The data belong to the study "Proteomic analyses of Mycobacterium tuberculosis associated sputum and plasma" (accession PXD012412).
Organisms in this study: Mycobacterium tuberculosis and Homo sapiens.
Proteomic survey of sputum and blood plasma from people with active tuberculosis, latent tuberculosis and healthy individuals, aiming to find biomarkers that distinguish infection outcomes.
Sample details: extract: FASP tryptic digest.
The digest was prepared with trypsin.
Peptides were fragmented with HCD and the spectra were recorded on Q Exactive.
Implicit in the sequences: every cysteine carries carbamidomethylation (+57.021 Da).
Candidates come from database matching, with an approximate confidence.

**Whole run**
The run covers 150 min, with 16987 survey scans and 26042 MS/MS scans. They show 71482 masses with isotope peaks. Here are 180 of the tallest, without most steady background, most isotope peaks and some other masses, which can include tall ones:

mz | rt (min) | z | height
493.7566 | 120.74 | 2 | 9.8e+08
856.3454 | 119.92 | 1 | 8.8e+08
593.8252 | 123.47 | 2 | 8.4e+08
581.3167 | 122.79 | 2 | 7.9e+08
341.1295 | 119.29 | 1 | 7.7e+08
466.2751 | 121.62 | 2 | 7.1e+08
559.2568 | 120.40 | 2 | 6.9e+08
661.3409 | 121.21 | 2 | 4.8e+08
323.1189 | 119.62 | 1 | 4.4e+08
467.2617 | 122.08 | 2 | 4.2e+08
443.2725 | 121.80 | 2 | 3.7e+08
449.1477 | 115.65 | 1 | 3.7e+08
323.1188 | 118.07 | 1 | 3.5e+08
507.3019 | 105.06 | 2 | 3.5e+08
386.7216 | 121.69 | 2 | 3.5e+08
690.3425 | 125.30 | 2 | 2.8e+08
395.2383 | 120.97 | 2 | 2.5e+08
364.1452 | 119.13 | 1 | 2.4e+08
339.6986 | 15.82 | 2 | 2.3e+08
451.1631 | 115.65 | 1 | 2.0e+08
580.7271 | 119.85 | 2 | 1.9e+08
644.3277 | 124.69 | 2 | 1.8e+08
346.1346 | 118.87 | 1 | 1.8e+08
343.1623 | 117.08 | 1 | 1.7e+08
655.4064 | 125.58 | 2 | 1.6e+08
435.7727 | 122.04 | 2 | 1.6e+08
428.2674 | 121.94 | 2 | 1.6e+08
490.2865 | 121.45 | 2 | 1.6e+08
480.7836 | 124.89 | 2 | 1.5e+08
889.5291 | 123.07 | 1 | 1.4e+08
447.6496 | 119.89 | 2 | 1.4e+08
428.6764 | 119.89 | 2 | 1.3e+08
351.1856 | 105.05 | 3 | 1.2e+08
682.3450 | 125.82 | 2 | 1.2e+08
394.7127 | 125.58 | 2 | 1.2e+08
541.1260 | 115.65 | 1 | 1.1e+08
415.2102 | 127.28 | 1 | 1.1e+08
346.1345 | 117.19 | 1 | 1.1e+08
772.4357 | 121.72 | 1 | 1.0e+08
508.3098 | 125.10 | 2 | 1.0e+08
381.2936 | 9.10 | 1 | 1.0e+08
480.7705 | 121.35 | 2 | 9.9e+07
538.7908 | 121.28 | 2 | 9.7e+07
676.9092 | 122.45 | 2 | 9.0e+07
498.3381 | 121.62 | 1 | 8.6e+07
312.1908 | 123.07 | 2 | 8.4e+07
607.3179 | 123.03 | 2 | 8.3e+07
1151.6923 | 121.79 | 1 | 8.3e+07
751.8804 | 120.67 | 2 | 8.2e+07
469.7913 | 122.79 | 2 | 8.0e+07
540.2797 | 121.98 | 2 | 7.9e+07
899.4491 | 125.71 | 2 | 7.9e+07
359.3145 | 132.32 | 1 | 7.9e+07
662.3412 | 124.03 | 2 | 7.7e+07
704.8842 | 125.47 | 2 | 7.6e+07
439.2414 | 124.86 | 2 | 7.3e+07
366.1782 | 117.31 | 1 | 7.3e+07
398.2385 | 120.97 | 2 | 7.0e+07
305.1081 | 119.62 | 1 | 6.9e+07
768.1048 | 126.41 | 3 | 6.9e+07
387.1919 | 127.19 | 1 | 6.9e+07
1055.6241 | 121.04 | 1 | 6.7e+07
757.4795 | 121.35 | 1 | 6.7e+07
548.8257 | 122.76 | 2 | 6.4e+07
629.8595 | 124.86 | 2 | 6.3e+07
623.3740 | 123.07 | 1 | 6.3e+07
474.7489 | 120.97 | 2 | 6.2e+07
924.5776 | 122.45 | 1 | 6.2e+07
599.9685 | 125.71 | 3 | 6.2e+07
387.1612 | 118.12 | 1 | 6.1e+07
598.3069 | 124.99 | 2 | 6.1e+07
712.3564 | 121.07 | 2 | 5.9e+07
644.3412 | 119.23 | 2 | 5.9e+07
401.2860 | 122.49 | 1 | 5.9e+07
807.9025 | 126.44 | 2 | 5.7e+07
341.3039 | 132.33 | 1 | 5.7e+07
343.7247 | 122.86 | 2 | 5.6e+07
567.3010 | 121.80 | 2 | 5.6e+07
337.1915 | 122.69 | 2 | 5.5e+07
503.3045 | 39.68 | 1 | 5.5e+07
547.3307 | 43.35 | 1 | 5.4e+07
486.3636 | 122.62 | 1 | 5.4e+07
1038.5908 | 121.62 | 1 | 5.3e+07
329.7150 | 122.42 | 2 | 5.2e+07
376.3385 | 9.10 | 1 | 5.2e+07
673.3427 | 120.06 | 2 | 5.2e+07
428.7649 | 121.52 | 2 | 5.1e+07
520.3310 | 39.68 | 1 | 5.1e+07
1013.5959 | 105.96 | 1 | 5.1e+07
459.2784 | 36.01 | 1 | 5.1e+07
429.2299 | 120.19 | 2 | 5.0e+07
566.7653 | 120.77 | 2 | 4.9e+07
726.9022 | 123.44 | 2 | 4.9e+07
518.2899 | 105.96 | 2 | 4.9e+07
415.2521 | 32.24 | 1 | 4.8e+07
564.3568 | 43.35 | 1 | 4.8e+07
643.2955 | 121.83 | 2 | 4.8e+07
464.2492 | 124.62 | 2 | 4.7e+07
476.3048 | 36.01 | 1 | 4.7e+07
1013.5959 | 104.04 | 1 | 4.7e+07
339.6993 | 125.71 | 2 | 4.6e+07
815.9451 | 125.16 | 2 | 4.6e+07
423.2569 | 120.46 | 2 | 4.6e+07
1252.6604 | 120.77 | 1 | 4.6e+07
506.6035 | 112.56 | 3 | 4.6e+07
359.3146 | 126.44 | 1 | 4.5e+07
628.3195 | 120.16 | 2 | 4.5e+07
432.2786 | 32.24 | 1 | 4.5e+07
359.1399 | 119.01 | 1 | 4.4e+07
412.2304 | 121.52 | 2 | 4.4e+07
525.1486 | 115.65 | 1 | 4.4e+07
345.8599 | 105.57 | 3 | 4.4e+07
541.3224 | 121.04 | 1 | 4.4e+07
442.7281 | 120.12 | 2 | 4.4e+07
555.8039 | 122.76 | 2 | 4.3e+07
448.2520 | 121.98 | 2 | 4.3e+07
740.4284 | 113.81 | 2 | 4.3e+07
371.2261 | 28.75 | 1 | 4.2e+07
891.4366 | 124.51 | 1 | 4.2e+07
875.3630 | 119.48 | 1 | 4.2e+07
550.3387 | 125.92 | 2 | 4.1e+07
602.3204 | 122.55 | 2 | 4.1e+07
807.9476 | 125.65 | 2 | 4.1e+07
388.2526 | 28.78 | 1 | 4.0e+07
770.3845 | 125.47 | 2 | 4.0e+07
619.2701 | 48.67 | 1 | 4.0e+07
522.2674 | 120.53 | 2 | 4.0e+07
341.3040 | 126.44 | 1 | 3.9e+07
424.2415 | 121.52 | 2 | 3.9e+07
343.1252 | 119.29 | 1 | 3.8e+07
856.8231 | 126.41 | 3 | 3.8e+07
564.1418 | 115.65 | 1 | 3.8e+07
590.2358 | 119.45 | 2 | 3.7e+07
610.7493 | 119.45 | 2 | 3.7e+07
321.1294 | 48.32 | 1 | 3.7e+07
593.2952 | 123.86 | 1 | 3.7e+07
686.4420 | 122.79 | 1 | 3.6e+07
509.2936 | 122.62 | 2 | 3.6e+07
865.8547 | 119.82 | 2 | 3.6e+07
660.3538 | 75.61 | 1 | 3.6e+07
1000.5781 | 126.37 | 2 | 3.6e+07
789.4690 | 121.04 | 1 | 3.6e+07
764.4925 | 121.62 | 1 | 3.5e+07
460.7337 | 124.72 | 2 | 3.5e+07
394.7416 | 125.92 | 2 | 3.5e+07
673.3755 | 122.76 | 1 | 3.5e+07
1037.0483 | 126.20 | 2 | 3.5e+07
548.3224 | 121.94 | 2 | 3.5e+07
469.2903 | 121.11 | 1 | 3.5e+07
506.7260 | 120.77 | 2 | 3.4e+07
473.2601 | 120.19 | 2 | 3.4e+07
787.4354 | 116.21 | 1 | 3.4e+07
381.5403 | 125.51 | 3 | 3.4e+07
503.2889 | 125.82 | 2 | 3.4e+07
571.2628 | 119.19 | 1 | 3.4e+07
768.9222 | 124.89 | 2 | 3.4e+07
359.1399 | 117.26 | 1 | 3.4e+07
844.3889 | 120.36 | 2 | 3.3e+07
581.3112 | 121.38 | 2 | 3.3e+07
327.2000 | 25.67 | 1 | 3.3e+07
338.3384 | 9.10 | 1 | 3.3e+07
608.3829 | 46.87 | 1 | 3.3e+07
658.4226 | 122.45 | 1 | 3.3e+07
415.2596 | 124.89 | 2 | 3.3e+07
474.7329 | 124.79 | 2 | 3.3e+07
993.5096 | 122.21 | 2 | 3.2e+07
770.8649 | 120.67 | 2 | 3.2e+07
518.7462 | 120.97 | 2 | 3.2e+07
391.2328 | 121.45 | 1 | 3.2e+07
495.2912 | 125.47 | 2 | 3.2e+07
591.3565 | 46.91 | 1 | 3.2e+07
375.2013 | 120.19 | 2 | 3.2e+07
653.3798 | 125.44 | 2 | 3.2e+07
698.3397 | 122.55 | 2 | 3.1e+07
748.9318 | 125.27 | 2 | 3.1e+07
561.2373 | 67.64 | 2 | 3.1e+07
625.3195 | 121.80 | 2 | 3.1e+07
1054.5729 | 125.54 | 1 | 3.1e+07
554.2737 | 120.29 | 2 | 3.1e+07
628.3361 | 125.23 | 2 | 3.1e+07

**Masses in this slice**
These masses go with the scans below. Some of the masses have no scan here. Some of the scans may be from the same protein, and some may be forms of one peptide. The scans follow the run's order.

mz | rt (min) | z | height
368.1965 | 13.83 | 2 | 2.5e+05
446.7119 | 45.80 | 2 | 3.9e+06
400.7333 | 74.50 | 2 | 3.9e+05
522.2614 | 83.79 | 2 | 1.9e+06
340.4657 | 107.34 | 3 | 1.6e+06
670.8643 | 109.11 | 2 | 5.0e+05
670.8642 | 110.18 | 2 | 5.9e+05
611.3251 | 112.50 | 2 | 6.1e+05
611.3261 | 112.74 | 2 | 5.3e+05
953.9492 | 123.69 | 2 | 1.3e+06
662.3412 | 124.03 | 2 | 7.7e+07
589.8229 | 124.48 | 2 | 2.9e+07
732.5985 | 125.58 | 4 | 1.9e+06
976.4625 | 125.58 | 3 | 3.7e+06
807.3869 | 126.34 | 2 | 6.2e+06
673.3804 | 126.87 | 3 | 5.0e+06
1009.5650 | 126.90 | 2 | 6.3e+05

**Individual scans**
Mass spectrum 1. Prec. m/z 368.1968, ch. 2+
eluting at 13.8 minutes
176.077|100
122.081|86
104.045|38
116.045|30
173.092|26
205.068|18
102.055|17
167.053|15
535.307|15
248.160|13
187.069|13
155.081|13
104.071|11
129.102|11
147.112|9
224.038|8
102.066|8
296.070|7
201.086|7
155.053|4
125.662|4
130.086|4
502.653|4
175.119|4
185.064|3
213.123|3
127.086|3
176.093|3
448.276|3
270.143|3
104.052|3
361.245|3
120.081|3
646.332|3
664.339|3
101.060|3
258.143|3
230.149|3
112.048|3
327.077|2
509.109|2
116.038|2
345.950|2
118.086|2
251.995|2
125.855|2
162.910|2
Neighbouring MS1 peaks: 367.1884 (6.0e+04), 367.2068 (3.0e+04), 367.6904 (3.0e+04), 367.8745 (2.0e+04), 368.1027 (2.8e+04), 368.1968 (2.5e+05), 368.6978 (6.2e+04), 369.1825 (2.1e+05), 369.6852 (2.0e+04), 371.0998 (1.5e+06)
Candidates, best first:
  AESSLTK [0.95]
From: BPI fold-containing family B member 1 (BPIFB1, Q8TDL5)
Assigned peaks:
147.112  y_1
248.160  y_2
361.245  y_3
448.276  y_4
535.307  y_5
201.086  b_2
129.102  y_1-H2O
130.086  y_1-NH3
230.149  y_2-H2O
646.332  y_6-H2O
173.092  a_2
102.055  imm(E)

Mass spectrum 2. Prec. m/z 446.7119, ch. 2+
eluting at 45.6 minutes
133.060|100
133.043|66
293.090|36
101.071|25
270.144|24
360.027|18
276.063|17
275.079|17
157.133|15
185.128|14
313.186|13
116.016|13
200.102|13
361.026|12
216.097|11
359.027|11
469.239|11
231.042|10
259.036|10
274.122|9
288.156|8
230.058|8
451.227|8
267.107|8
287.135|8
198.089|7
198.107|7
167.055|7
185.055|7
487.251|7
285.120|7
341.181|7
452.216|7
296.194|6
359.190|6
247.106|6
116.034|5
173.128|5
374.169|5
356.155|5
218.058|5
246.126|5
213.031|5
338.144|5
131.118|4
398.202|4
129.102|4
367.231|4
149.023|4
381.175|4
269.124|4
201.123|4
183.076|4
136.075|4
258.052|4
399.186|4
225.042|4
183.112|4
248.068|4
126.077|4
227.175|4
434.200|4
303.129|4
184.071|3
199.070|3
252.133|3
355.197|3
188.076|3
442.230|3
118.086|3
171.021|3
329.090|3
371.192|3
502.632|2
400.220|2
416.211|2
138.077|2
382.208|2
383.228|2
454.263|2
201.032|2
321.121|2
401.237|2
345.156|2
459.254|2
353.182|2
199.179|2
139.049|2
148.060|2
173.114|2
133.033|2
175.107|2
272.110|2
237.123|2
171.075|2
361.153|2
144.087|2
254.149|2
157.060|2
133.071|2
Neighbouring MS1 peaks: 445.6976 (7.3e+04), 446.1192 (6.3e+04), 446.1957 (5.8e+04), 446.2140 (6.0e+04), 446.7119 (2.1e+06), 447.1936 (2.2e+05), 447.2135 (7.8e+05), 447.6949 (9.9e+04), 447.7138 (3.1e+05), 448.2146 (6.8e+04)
Candidates, best first:
  IAQSSLCN [0.99]
From: Uteroglobin (SCGB1A1, P11684)
Assigned peaks:
133.060  y_1
293.090  y_2
185.128  b_2
313.186  b_3
400.220  b_4
487.251  b_5
116.034  y_1-NH3
275.079  y_2-H2O
276.063  y_2-NH3
382.208  b_4-H2O
469.239  b_5-H2O
157.133  a_2
459.254  a_5
269.124  internal-AQS-H2O
270.144  internal-SSL-H2O
285.120  internal-QSS-H2O
287.135  internal-AQS
288.156  internal-SSL
303.129  internal-QSS
361.153  internal-SLC
416.211  internal-QSSL
101.071  imm(Q)
133.043  imm(C(cam))

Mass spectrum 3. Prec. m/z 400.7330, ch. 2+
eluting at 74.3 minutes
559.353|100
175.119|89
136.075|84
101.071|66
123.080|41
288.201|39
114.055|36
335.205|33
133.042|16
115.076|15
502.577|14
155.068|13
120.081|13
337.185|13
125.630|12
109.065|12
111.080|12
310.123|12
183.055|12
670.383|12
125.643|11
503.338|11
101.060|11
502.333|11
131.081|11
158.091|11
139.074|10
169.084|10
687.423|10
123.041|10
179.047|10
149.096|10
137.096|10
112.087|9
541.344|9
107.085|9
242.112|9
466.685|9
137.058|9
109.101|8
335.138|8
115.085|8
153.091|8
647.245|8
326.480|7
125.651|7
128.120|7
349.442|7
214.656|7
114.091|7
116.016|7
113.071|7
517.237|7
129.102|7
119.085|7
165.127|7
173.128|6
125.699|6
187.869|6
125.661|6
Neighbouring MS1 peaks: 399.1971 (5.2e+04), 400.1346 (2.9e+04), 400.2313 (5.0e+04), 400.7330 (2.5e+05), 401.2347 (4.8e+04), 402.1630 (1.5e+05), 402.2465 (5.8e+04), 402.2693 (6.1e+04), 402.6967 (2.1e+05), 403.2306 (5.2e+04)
Candidates, best first:
  (ac)-AQGTLIR [0.99]
From: Protein-arginine deiminase type-4 (PADI4, Q9UM07)
Assigned peaks:
175.119  y_1
288.201  y_2
502.333  y_4
559.353  y_5
687.423  y_6
114.055  b_1
242.112  b_2
158.091  y_1-NH3
541.344  y_5-H2O
670.383  y_6-NH3
335.205  y_6-H2O 2+
101.071  imm(Q)
112.087  imm(R-NH3)

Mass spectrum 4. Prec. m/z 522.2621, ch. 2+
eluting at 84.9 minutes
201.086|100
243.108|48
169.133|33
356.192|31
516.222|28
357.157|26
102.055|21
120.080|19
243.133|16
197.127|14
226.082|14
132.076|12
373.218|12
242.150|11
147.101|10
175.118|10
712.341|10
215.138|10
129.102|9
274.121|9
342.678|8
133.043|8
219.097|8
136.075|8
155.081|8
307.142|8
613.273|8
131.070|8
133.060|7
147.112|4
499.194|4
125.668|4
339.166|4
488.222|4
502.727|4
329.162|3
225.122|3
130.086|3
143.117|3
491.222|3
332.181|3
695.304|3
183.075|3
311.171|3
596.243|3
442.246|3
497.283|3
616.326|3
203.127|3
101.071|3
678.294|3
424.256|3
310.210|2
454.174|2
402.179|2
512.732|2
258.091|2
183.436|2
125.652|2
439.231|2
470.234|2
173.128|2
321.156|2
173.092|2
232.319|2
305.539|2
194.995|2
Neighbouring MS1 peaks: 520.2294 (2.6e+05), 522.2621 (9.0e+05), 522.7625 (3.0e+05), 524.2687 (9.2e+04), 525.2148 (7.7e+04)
Candidates, best first:
  NQLCPVIEA [0.99]
From: BPI fold-containing family B member 1 (BPIFB1, Q8TDL5)
Assigned peaks:
219.097  y_2
332.181  y_3
243.108  b_2
356.192  b_3
516.222  b_4
613.273  b_5
712.341  b_6
201.086  y_2-H2O
226.082  b_2-NH3
339.166  b_3-NH3
499.194  b_4-NH3
596.243  b_5-NH3
169.133  internal-PV-CO
197.127  internal-PV
215.138  internal-IE-CO
225.122  internal-IE-H2O
242.150  internal-QL
243.133  internal-IE
258.091  internal-CP
274.121  internal-LC
310.210  internal-PVI
357.157  internal-CPV
402.179  internal-QLC
101.071  imm(Q)
102.055  imm(E)
133.043  imm(C(cam))

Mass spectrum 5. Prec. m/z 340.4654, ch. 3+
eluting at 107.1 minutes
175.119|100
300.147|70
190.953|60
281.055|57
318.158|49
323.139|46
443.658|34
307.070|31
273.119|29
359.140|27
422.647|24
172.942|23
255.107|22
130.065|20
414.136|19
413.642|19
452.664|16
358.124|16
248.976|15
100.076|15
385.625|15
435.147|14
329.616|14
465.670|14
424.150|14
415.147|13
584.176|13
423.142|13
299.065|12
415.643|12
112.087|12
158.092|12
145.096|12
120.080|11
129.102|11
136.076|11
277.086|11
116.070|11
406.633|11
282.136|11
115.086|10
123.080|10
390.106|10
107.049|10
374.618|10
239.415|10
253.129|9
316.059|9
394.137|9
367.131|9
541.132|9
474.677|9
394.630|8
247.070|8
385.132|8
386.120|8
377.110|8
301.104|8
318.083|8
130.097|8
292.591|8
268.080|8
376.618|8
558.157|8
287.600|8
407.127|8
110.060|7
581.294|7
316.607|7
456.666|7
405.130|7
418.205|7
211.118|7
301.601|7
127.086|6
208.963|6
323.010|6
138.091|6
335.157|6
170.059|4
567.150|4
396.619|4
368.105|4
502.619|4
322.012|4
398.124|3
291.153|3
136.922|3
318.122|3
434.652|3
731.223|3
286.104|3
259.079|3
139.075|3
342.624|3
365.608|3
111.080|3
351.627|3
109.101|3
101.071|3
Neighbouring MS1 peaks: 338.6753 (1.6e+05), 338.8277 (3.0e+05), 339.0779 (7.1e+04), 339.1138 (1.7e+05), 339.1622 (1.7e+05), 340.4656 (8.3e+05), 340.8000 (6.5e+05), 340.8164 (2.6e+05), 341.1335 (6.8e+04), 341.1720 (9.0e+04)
Candidates, best first:
  ATNYNAGDR and a calcium ion in place of two protons (+37.947 Da), position not fixed by the fragments [0.90]
From: Lysozyme C (LYZ, P61626)
Assigned peaks:
175.119  y_1
367.131  y_6 2+
424.150  y_7 2+
474.677  y_8 2+
158.092  y_1-NH3
277.086  y_5-NH3 2+
358.124  y_6-H2O 2+
415.147  y_7-H2O 2+
415.643  y_7-NH3 2+
465.670  y_8-H2O 2+
145.096  a_2
112.087  imm(R-NH3)
136.076  imm(Y)

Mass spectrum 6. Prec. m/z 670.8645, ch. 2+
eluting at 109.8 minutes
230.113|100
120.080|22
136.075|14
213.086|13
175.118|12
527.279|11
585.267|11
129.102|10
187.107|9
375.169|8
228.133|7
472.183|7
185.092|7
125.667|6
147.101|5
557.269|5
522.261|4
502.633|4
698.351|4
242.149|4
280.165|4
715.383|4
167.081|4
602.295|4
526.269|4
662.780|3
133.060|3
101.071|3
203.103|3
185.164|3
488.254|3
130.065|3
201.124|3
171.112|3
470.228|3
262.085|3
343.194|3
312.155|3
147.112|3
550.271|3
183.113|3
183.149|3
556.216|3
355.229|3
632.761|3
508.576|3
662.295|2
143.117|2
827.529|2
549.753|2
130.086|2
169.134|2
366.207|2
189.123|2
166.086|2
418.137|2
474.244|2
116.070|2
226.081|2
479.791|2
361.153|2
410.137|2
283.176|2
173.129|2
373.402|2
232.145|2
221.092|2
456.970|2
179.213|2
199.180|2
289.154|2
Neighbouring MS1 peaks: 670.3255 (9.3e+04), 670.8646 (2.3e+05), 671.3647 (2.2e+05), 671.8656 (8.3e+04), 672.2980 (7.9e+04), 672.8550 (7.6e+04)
Candidates, best first:
  QVM(ox)NLLVPSLPN [0.99]
From: BPI fold-containing family B member 1 (BPIFB1, Q8TDL5)
Assigned peaks:
133.060  y_1
230.113  y_2
343.194  y_3
527.279  y_5
228.133  b_2
375.169  b_3
602.295  b_5
715.383  b_6
213.086  y_2-NH3
472.183  b_4-NH3
585.267  b_5-NH3
698.351  b_6-NH3
101.071  a_1
167.081  internal-PS-H2O
173.129  internal-SL-CO
183.113  internal-SL-H2O
185.092  internal-PS
201.124  internal-SL
262.085  internal-M(ox)N
361.153  internal-VM(ox)N
488.254  internal-M(ox)NLL

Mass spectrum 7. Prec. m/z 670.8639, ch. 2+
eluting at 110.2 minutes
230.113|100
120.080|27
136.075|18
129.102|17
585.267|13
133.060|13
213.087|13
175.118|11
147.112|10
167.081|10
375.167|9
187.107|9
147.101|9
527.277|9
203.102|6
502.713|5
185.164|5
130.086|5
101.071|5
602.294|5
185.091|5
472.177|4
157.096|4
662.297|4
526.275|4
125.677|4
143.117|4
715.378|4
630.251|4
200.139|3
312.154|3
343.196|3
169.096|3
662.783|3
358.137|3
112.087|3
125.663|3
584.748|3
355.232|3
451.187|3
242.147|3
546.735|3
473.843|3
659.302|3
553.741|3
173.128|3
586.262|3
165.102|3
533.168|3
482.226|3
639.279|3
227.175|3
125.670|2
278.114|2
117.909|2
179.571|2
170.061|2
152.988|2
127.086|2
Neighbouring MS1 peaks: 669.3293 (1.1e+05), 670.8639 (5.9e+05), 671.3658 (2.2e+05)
Same precursor as scan 6 and at about the same time. Recurring here: scan 6's b_3, b_5, b_6, y_1, y_2, y_3 and y_5.
Candidates, best first:
  QVM(ox)NLLVPSLPN [0.98]
From: BPI fold-containing family B member 1 (BPIFB1, Q8TDL5)
Assigned peaks:
133.060  y_1
230.113  y_2
343.196  y_3
527.277  y_5
375.167  b_3
602.294  b_5
715.378  b_6
213.087  y_2-NH3
358.137  b_3-NH3
585.267  b_5-NH3
101.071  a_1
200.139  a_2
157.096  internal-PS-CO
167.081  internal-PS-H2O
185.091  internal-PS
227.175  internal-LL

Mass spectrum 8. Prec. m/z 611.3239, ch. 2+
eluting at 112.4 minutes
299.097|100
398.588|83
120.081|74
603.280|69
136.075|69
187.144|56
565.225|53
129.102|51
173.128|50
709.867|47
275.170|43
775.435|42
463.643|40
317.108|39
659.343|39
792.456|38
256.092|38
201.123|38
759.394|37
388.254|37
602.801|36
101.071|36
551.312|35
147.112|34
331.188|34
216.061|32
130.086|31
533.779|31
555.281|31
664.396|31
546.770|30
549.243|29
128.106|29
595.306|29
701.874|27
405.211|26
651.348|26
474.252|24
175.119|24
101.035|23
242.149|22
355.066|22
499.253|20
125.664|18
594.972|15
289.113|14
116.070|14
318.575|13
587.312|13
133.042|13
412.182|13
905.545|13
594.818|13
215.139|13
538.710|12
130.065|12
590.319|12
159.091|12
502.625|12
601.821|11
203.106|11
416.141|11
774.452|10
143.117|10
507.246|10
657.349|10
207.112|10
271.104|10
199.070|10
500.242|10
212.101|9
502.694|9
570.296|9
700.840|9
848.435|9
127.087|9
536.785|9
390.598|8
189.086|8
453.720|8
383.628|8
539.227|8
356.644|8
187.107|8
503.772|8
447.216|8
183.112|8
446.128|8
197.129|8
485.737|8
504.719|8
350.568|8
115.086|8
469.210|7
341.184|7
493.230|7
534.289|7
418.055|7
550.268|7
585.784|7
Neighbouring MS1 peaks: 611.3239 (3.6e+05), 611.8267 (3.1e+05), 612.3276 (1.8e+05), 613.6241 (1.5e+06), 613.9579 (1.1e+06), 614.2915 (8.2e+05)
Candidates, best first:
  (carb)-GDTIQLYLGAK [0.90]
From: BPI fold-containing family B member 1 (BPIFB1, Q8TDL5)
Assigned peaks:
147.112  y_1
275.170  y_3
388.254  y_4
551.312  y_5
664.396  y_6
792.456  y_7
905.545  y_8
101.035  b_1
216.061  b_2
317.108  b_3
129.102  y_1-H2O
130.086  y_1-NH3
201.123  y_2-NH3
534.289  y_5-NH3
775.435  y_7-NH3
299.097  b_3-H2O
412.182  b_4-H2O
289.113  a_3
242.149  internal-LGA
405.211  internal-QLY
101.071  imm(Q)
136.075  imm(Y)

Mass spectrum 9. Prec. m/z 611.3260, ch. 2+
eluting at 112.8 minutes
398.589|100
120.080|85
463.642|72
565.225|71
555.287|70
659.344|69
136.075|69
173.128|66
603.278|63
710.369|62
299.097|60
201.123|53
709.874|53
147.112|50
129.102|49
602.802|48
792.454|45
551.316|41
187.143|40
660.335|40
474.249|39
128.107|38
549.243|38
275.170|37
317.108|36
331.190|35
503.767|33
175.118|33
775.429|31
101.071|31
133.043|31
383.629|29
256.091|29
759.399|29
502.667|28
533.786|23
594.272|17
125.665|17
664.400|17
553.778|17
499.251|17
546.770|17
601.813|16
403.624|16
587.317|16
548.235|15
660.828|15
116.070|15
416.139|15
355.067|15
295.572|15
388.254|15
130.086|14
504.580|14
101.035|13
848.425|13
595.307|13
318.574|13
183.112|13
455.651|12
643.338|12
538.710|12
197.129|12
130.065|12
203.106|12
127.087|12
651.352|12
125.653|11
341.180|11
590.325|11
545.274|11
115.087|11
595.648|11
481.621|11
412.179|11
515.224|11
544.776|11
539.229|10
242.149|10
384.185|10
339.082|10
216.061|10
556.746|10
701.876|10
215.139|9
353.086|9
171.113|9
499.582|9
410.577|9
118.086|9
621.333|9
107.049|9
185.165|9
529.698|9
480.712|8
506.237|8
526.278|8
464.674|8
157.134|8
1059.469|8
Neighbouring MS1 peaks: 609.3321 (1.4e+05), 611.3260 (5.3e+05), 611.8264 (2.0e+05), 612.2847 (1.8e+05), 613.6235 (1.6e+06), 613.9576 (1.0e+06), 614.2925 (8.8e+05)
Same precursor as scan 8 and at about the same time. Recurring here: scan 8's b_2, b_3, y_1, y_3, y_4, y_5, y_6 and y_7.
Candidates, best first:
  (carb)-GDTIQLYLGAK [0.85]
From: BPI fold-containing family B member 1 (BPIFB1, Q8TDL5)
Assigned peaks:
147.112  y_1
275.170  y_3
388.254  y_4
551.316  y_5
664.400  y_6
792.454  y_7
101.035  b_1
216.061  b_2
317.108  b_3
129.102  y_1-H2O
130.086  y_1-NH3
201.123  y_2-NH3
775.429  y_7-NH3
299.097  b_3-H2O
412.179  b_4-H2O
242.149  internal-LGA
101.071  imm(Q)
136.075  imm(Y)

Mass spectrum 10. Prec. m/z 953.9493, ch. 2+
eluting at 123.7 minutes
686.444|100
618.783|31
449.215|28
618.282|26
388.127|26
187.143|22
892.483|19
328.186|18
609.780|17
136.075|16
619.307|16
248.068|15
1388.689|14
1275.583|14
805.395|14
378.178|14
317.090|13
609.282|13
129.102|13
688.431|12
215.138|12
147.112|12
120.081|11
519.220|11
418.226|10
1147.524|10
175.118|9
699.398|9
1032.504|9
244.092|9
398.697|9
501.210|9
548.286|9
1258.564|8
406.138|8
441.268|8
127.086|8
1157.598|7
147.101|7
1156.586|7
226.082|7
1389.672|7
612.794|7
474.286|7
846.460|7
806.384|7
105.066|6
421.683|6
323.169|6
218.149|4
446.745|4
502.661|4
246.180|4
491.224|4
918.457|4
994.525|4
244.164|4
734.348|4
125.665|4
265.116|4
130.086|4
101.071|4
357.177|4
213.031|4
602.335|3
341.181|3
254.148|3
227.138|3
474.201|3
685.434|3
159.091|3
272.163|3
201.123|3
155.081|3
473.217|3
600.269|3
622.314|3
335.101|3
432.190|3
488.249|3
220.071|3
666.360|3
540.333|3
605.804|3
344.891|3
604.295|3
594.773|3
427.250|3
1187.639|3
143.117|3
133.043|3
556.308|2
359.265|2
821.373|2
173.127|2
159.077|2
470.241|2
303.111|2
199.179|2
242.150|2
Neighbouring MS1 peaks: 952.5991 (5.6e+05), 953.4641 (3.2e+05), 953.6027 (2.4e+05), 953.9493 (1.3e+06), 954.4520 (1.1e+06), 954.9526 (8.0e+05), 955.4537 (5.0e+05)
Candidates, best first:
  SCSALLQDNIADAVACAK [0.99]
From: Lysozyme C (LYZ, P61626)
Assigned peaks:
147.112  y_1
218.149  y_2
378.178  y_3
449.215  y_4
548.286  y_5
734.348  y_7
805.395  y_8
918.457  y_9
1032.504  y_10
1147.524  y_11
1275.583  y_12
1388.689  y_13
248.068  b_2
335.101  b_3
406.138  b_4
519.220  b_5
129.102  y_1-H2O
130.086  y_1-NH3
201.123  y_2-NH3
432.190  y_4-NH3
1258.564  y_12-NH3
317.090  b_3-H2O
388.127  b_4-H2O
501.210  b_5-H2O
220.071  a_2
491.224  a_5
242.150  internal-AVA
303.111  internal-ACA
357.177  internal-LQD
101.071  imm(Q)
133.043  imm(C(cam))

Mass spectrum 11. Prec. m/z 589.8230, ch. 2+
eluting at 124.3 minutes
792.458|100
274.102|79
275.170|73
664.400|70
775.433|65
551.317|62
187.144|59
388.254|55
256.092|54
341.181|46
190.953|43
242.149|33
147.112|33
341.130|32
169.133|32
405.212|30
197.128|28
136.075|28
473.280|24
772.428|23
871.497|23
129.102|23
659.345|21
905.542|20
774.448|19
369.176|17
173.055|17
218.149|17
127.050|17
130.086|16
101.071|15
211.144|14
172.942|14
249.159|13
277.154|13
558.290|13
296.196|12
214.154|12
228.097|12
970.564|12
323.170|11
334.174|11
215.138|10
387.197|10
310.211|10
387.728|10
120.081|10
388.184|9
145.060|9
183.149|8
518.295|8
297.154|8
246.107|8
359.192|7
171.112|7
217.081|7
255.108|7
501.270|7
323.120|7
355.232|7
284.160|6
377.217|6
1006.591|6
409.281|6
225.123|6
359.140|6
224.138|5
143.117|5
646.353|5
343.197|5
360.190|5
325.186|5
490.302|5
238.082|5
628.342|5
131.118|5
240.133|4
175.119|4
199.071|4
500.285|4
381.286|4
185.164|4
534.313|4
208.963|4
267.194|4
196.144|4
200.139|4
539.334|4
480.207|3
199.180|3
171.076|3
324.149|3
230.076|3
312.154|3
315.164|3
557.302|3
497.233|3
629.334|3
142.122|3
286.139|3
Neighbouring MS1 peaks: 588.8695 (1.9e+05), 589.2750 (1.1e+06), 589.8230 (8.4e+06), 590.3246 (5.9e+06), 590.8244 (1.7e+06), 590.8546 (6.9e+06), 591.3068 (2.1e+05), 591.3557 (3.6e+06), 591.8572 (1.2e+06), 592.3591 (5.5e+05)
Against scan 8, the neutral mass is about 43.00 Da lighter. The peaks in common include scan 8's y_1, y_3, y_4, y_5, y_6, y_7 and y_8. Moved by the same mass: scan 8's b_2 to 173.055, b_3 to 274.102.
Candidates, best first:
  GDTIQLYLGAK [0.99]
From: BPI fold-containing family B member 1 (BPIFB1, Q8TDL5)
Assigned peaks:
147.112  y_1
218.149  y_2
275.170  y_3
388.254  y_4
551.317  y_5
664.400  y_6
792.458  y_7
905.542  y_8
1006.591  y_9
173.055  b_2
274.102  b_3
129.102  y_1-H2O
130.086  y_1-NH3
200.139  y_2-H2O
775.433  y_7-NH3
256.092  b_3-H2O
369.176  b_4-H2O
497.233  b_5-H2O
145.060  a_2
246.107  a_3
143.117  internal-LG-CO
171.112  internal-LG
187.144  internal-TI-CO
197.128  internal-TI-H2O
199.071  internal-DT-H2O
214.154  internal-IQ-CO
215.138  internal-TI
217.081  internal-DT
242.149  internal-IQ
249.159  internal-LY-CO
277.154  internal-LY
325.186  internal-TIQ-H2O
334.174  internal-YLG
343.197  internal-TIQ
355.232  internal-IQL
405.212  internal-QLY
518.295  internal-IQLY
101.071  imm(Q)
136.075  imm(Y)

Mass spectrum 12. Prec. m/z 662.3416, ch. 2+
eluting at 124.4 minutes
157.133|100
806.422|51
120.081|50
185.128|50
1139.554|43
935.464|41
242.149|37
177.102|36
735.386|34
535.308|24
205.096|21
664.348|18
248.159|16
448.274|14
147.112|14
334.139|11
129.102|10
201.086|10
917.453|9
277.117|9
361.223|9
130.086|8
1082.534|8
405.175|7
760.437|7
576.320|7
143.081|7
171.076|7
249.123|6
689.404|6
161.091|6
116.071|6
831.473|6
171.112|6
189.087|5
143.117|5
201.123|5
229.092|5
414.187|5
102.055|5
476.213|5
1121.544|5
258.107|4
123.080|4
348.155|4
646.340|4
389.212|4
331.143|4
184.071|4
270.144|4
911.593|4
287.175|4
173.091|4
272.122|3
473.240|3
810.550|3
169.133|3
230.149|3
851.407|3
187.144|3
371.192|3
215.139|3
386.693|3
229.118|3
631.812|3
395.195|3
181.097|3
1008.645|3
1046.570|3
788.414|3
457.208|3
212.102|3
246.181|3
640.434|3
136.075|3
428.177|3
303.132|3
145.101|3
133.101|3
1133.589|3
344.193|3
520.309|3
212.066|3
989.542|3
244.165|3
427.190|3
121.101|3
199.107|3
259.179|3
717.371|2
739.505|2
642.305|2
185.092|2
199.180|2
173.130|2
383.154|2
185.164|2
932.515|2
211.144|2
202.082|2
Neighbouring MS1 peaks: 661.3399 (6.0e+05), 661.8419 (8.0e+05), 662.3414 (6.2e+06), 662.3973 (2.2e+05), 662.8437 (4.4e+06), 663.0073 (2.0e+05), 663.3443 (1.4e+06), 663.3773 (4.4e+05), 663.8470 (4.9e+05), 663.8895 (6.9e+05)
Against scan 1, this peptide measures about 588.29 Da heavier. Shared peaks include scan 1's y_1, y_2, y_4 and y_5.
Candidates, best first:
  ALGFEAAESSLTK [0.99]
From: BPI fold-containing family B member 1 (BPIFB1, Q8TDL5)
Assigned peaks:
147.112  y_1
248.159  y_2
448.274  y_4
535.308  y_5
664.348  y_6
735.386  y_7
806.422  y_8
935.464  y_9
1082.534  y_10
1139.554  y_11
185.128  b_2
242.149  b_3
129.102  y_1-H2O
130.086  y_1-NH3
230.149  y_2-H2O
646.340  y_6-H2O
717.371  y_7-H2O
788.414  y_8-H2O
917.453  y_9-H2O
1121.544  y_11-H2O
157.133  a_2
143.081  internal-AA
143.117  internal-LG-CO
171.112  internal-LG
173.091  internal-EA-CO
173.130  internal-SL-CO
177.102  internal-GF-CO
187.144  internal-LT-CO
201.086  internal-EA
201.123  internal-SL
205.096  internal-GF
215.139  internal-LT
249.123  internal-FE-CO
272.122  internal-EAA
277.117  internal-FE
334.139  internal-GFE
348.155  internal-FEA
405.175  internal-GFEA
102.055  imm(E)
120.081  imm(F)

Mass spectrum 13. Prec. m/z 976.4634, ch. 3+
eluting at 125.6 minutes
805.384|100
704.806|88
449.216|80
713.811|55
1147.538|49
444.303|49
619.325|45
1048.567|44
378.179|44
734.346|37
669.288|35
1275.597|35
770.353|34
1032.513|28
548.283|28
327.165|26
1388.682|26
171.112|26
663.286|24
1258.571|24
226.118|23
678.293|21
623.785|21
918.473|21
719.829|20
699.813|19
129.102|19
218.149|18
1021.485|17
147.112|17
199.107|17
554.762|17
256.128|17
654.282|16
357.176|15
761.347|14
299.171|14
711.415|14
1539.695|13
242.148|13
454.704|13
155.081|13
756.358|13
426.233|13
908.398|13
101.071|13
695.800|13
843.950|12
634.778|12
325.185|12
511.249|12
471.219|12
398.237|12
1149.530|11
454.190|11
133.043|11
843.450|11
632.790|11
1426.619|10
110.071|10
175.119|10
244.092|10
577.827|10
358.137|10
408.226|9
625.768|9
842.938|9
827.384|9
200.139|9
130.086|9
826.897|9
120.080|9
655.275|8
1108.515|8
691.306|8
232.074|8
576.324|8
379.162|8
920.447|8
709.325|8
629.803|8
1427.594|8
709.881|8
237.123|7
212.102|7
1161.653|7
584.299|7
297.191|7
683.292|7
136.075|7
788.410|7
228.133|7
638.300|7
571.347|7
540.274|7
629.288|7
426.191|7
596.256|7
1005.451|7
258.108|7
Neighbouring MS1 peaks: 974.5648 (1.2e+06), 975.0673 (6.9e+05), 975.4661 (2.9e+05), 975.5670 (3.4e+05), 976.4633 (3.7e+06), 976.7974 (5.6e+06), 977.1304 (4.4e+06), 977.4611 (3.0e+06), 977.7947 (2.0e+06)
Relative to scan 10, the neutral mass is about 1020.48 Da heavier. Recurring here: that scan's y_5, y_7, y_8, y_9, y_10, y_11, y_12 and y_13. Moved by the same mass: scan 10's b_4 to 1426.619 (b_14 here), b_5 to 1539.695 (b_15 here).
Candidates, best first:
  TPGAVNACHLSCSALLQDNIADAVACAK [0.99]
From: Lysozyme C (LYZ, P61626)
Assigned peaks:
147.112  y_1
218.149  y_2
378.179  y_3
449.216  y_4
548.283  y_5
619.325  y_6
734.346  y_7
805.384  y_8
918.473  y_9
1032.513  y_10
1147.538  y_11
1275.597  y_12
638.300  y_12 2+
1388.682  y_13
199.107  b_2
256.128  b_3
327.165  b_4
426.233  b_5
540.274  b_6
908.398  b_9
454.704  b_9 2+
1021.485  b_10
511.249  b_10 2+
1108.515  b_11
554.762  b_11 2+
634.778  b_12 2+
678.293  b_13 2+
1426.619  b_14
713.811  b_14 2+
1539.695  b_15
770.353  b_15 2+
826.897  b_16 2+
1005.451  b_19 2+
129.102  y_1-H2O
130.086  y_1-NH3
200.139  y_2-H2O
1258.571  y_12-NH3
408.226  b_5-H2O
625.768  b_12-H2O 2+
669.288  b_13-H2O 2+
704.806  b_14-H2O 2+
761.347  b_15-H2O 2+
171.112  a_2
228.133  a_3
299.171  a_4
398.237  a_5
155.081  internal-PG
226.118  internal-PGA
232.074  internal-AC
242.148  internal-LQ
244.092  internal-QD
258.108  internal-ADA
325.185  internal-PGAV
357.176  internal-LQD
358.137  internal-QDN
471.219  internal-LQDN
101.071  imm(Q)
110.071  imm(H)
133.043  imm(C(cam))

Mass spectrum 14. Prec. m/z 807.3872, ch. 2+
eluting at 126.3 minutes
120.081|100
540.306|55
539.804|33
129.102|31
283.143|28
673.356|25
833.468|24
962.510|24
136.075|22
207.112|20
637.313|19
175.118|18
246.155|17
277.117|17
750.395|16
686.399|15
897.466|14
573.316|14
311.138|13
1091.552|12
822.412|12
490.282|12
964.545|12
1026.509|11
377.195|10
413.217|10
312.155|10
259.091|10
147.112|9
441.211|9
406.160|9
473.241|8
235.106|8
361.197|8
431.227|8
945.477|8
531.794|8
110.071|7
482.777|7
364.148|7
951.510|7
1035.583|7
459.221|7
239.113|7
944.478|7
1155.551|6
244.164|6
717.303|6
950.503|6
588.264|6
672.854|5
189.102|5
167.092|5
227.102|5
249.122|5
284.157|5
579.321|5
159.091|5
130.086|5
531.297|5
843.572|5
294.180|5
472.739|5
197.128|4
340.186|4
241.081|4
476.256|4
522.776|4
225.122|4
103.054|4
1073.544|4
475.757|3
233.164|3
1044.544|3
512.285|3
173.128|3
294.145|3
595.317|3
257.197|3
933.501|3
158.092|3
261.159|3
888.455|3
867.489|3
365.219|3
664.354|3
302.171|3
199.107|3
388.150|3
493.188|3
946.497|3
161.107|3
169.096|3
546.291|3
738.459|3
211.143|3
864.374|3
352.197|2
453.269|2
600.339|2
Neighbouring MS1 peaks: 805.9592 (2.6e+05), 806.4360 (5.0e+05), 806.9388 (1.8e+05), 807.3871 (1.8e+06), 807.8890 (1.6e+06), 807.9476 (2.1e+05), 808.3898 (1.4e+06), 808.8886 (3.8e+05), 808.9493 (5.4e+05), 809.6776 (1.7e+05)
Candidates, best first:
  (pyro)-QLSFEEFIM(ox)LMAR [0.99]
From: Protein S100-A9 (S100A9, P06702)
Assigned peaks:
175.118  y_1
246.155  y_2
377.195  y_3
490.282  y_4
637.313  y_5
750.395  y_6
897.466  y_7
1026.509  y_8
1155.551  y_9
225.122  b_2
312.155  b_3
459.221  b_4
588.264  b_5
717.303  b_6
864.374  b_7
158.092  y_1-NH3
573.316  y_5-CH4SO
686.399  y_6-CH4SO
833.468  y_7-CH4SO
962.510  y_8-CH4SO
1091.552  y_9-CH4SO
207.112  b_2-H2O
294.145  b_3-H2O
441.211  b_4-H2O
197.128  a_2
284.157  a_3
431.227  a_4
364.148  internal-SFE
388.150  internal-FEE-H2O
406.160  internal-FEE
493.188  internal-SFEE
120.081  imm(F)

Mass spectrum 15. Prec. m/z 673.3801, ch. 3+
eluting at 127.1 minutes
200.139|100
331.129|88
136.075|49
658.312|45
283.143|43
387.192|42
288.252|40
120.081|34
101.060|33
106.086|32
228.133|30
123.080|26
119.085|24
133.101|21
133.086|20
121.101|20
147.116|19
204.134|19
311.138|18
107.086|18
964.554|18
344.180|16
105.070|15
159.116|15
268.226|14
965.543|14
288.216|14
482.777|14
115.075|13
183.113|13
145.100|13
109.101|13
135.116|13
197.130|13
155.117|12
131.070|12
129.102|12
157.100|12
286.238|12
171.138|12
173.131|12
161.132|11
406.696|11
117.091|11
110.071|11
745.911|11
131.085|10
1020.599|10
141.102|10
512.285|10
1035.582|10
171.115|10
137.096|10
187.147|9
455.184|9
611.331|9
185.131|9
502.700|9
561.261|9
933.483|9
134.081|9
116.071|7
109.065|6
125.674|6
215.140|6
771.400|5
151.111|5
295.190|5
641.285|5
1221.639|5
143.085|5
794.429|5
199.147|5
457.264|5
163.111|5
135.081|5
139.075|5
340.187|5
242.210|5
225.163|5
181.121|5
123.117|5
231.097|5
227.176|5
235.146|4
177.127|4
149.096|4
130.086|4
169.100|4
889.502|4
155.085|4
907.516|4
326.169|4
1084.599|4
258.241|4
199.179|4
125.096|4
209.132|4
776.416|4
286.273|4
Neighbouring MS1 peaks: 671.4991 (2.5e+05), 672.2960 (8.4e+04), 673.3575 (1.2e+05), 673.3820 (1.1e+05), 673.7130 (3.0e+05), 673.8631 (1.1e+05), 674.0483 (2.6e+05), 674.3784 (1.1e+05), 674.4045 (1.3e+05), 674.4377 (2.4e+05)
Candidates, best first:
  NIITEIIHSILLPNQN(deam)GK [0.85]
From: BPI fold-containing family B member 1 (BPIFB1, Q8TDL5)
Assigned peaks:
204.134  y_2
561.261  y_5
658.312  y_6
771.400  y_7
1084.599  y_10
611.331  y_11 2+
228.133  b_2
129.102  y_1-H2O
130.086  y_1-NH3
641.285  y_6-NH3
200.139  a_2
110.071  imm(H)

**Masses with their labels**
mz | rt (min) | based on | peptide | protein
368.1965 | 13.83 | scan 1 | AESSLTK | BPIFB1
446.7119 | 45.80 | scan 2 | IAQSSLCN | SCGB1A1
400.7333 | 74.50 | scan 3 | (ac)-AQGTLIR | PADI4
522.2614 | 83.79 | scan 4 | NQLCPVIEA | BPIFB1
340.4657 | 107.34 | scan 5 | ATNYNAGDR, carrying a calcium ion in place of two protons (+37.947 Da) at an undetermined site | LYZ
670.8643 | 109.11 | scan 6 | QVM(ox)NLLVPSLPN | BPIFB1
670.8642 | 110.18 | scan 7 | QVM(ox)NLLVPSLPN | BPIFB1
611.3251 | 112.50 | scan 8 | (carb)-GDTIQLYLGAK | BPIFB1
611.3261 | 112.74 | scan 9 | (carb)-GDTIQLYLGAK | BPIFB1
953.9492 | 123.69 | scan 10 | SCSALLQDNIADAVACAK | LYZ
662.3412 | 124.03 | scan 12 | ALGFEAAESSLTK | BPIFB1
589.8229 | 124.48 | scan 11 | GDTIQLYLGAK | BPIFB1
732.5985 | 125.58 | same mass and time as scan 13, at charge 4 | TPGAVNACHLSCSALLQDNIADAVACAK | LYZ
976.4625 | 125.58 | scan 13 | TPGAVNACHLSCSALLQDNIADAVACAK | LYZ
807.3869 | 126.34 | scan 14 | (pyro)-QLSFEEFIM(ox)LMAR | S100A9
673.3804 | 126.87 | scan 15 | NIITEIIHSILLPNQN(deam)GK | BPIFB1
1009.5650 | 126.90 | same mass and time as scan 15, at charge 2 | NIITEIIHSILLPNQN(deam)GK | BPIFB1

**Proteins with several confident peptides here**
- Scans 1, 4, 6, 7, 8, 9, 11, 12 and 15: 6 peptides of BPI fold-containing family B member 1 (BPIFB1, Q8TDL5). These scans cover residues 183-194, 198-206, 241-251, 424-441 and 453-465 of its 484 residues.
- Scans 5, 10 and 13: 3 peptides of Lysozyme C (LYZ, P61626). These scans cover residues 60-68 and 88-115 of its 148 residues.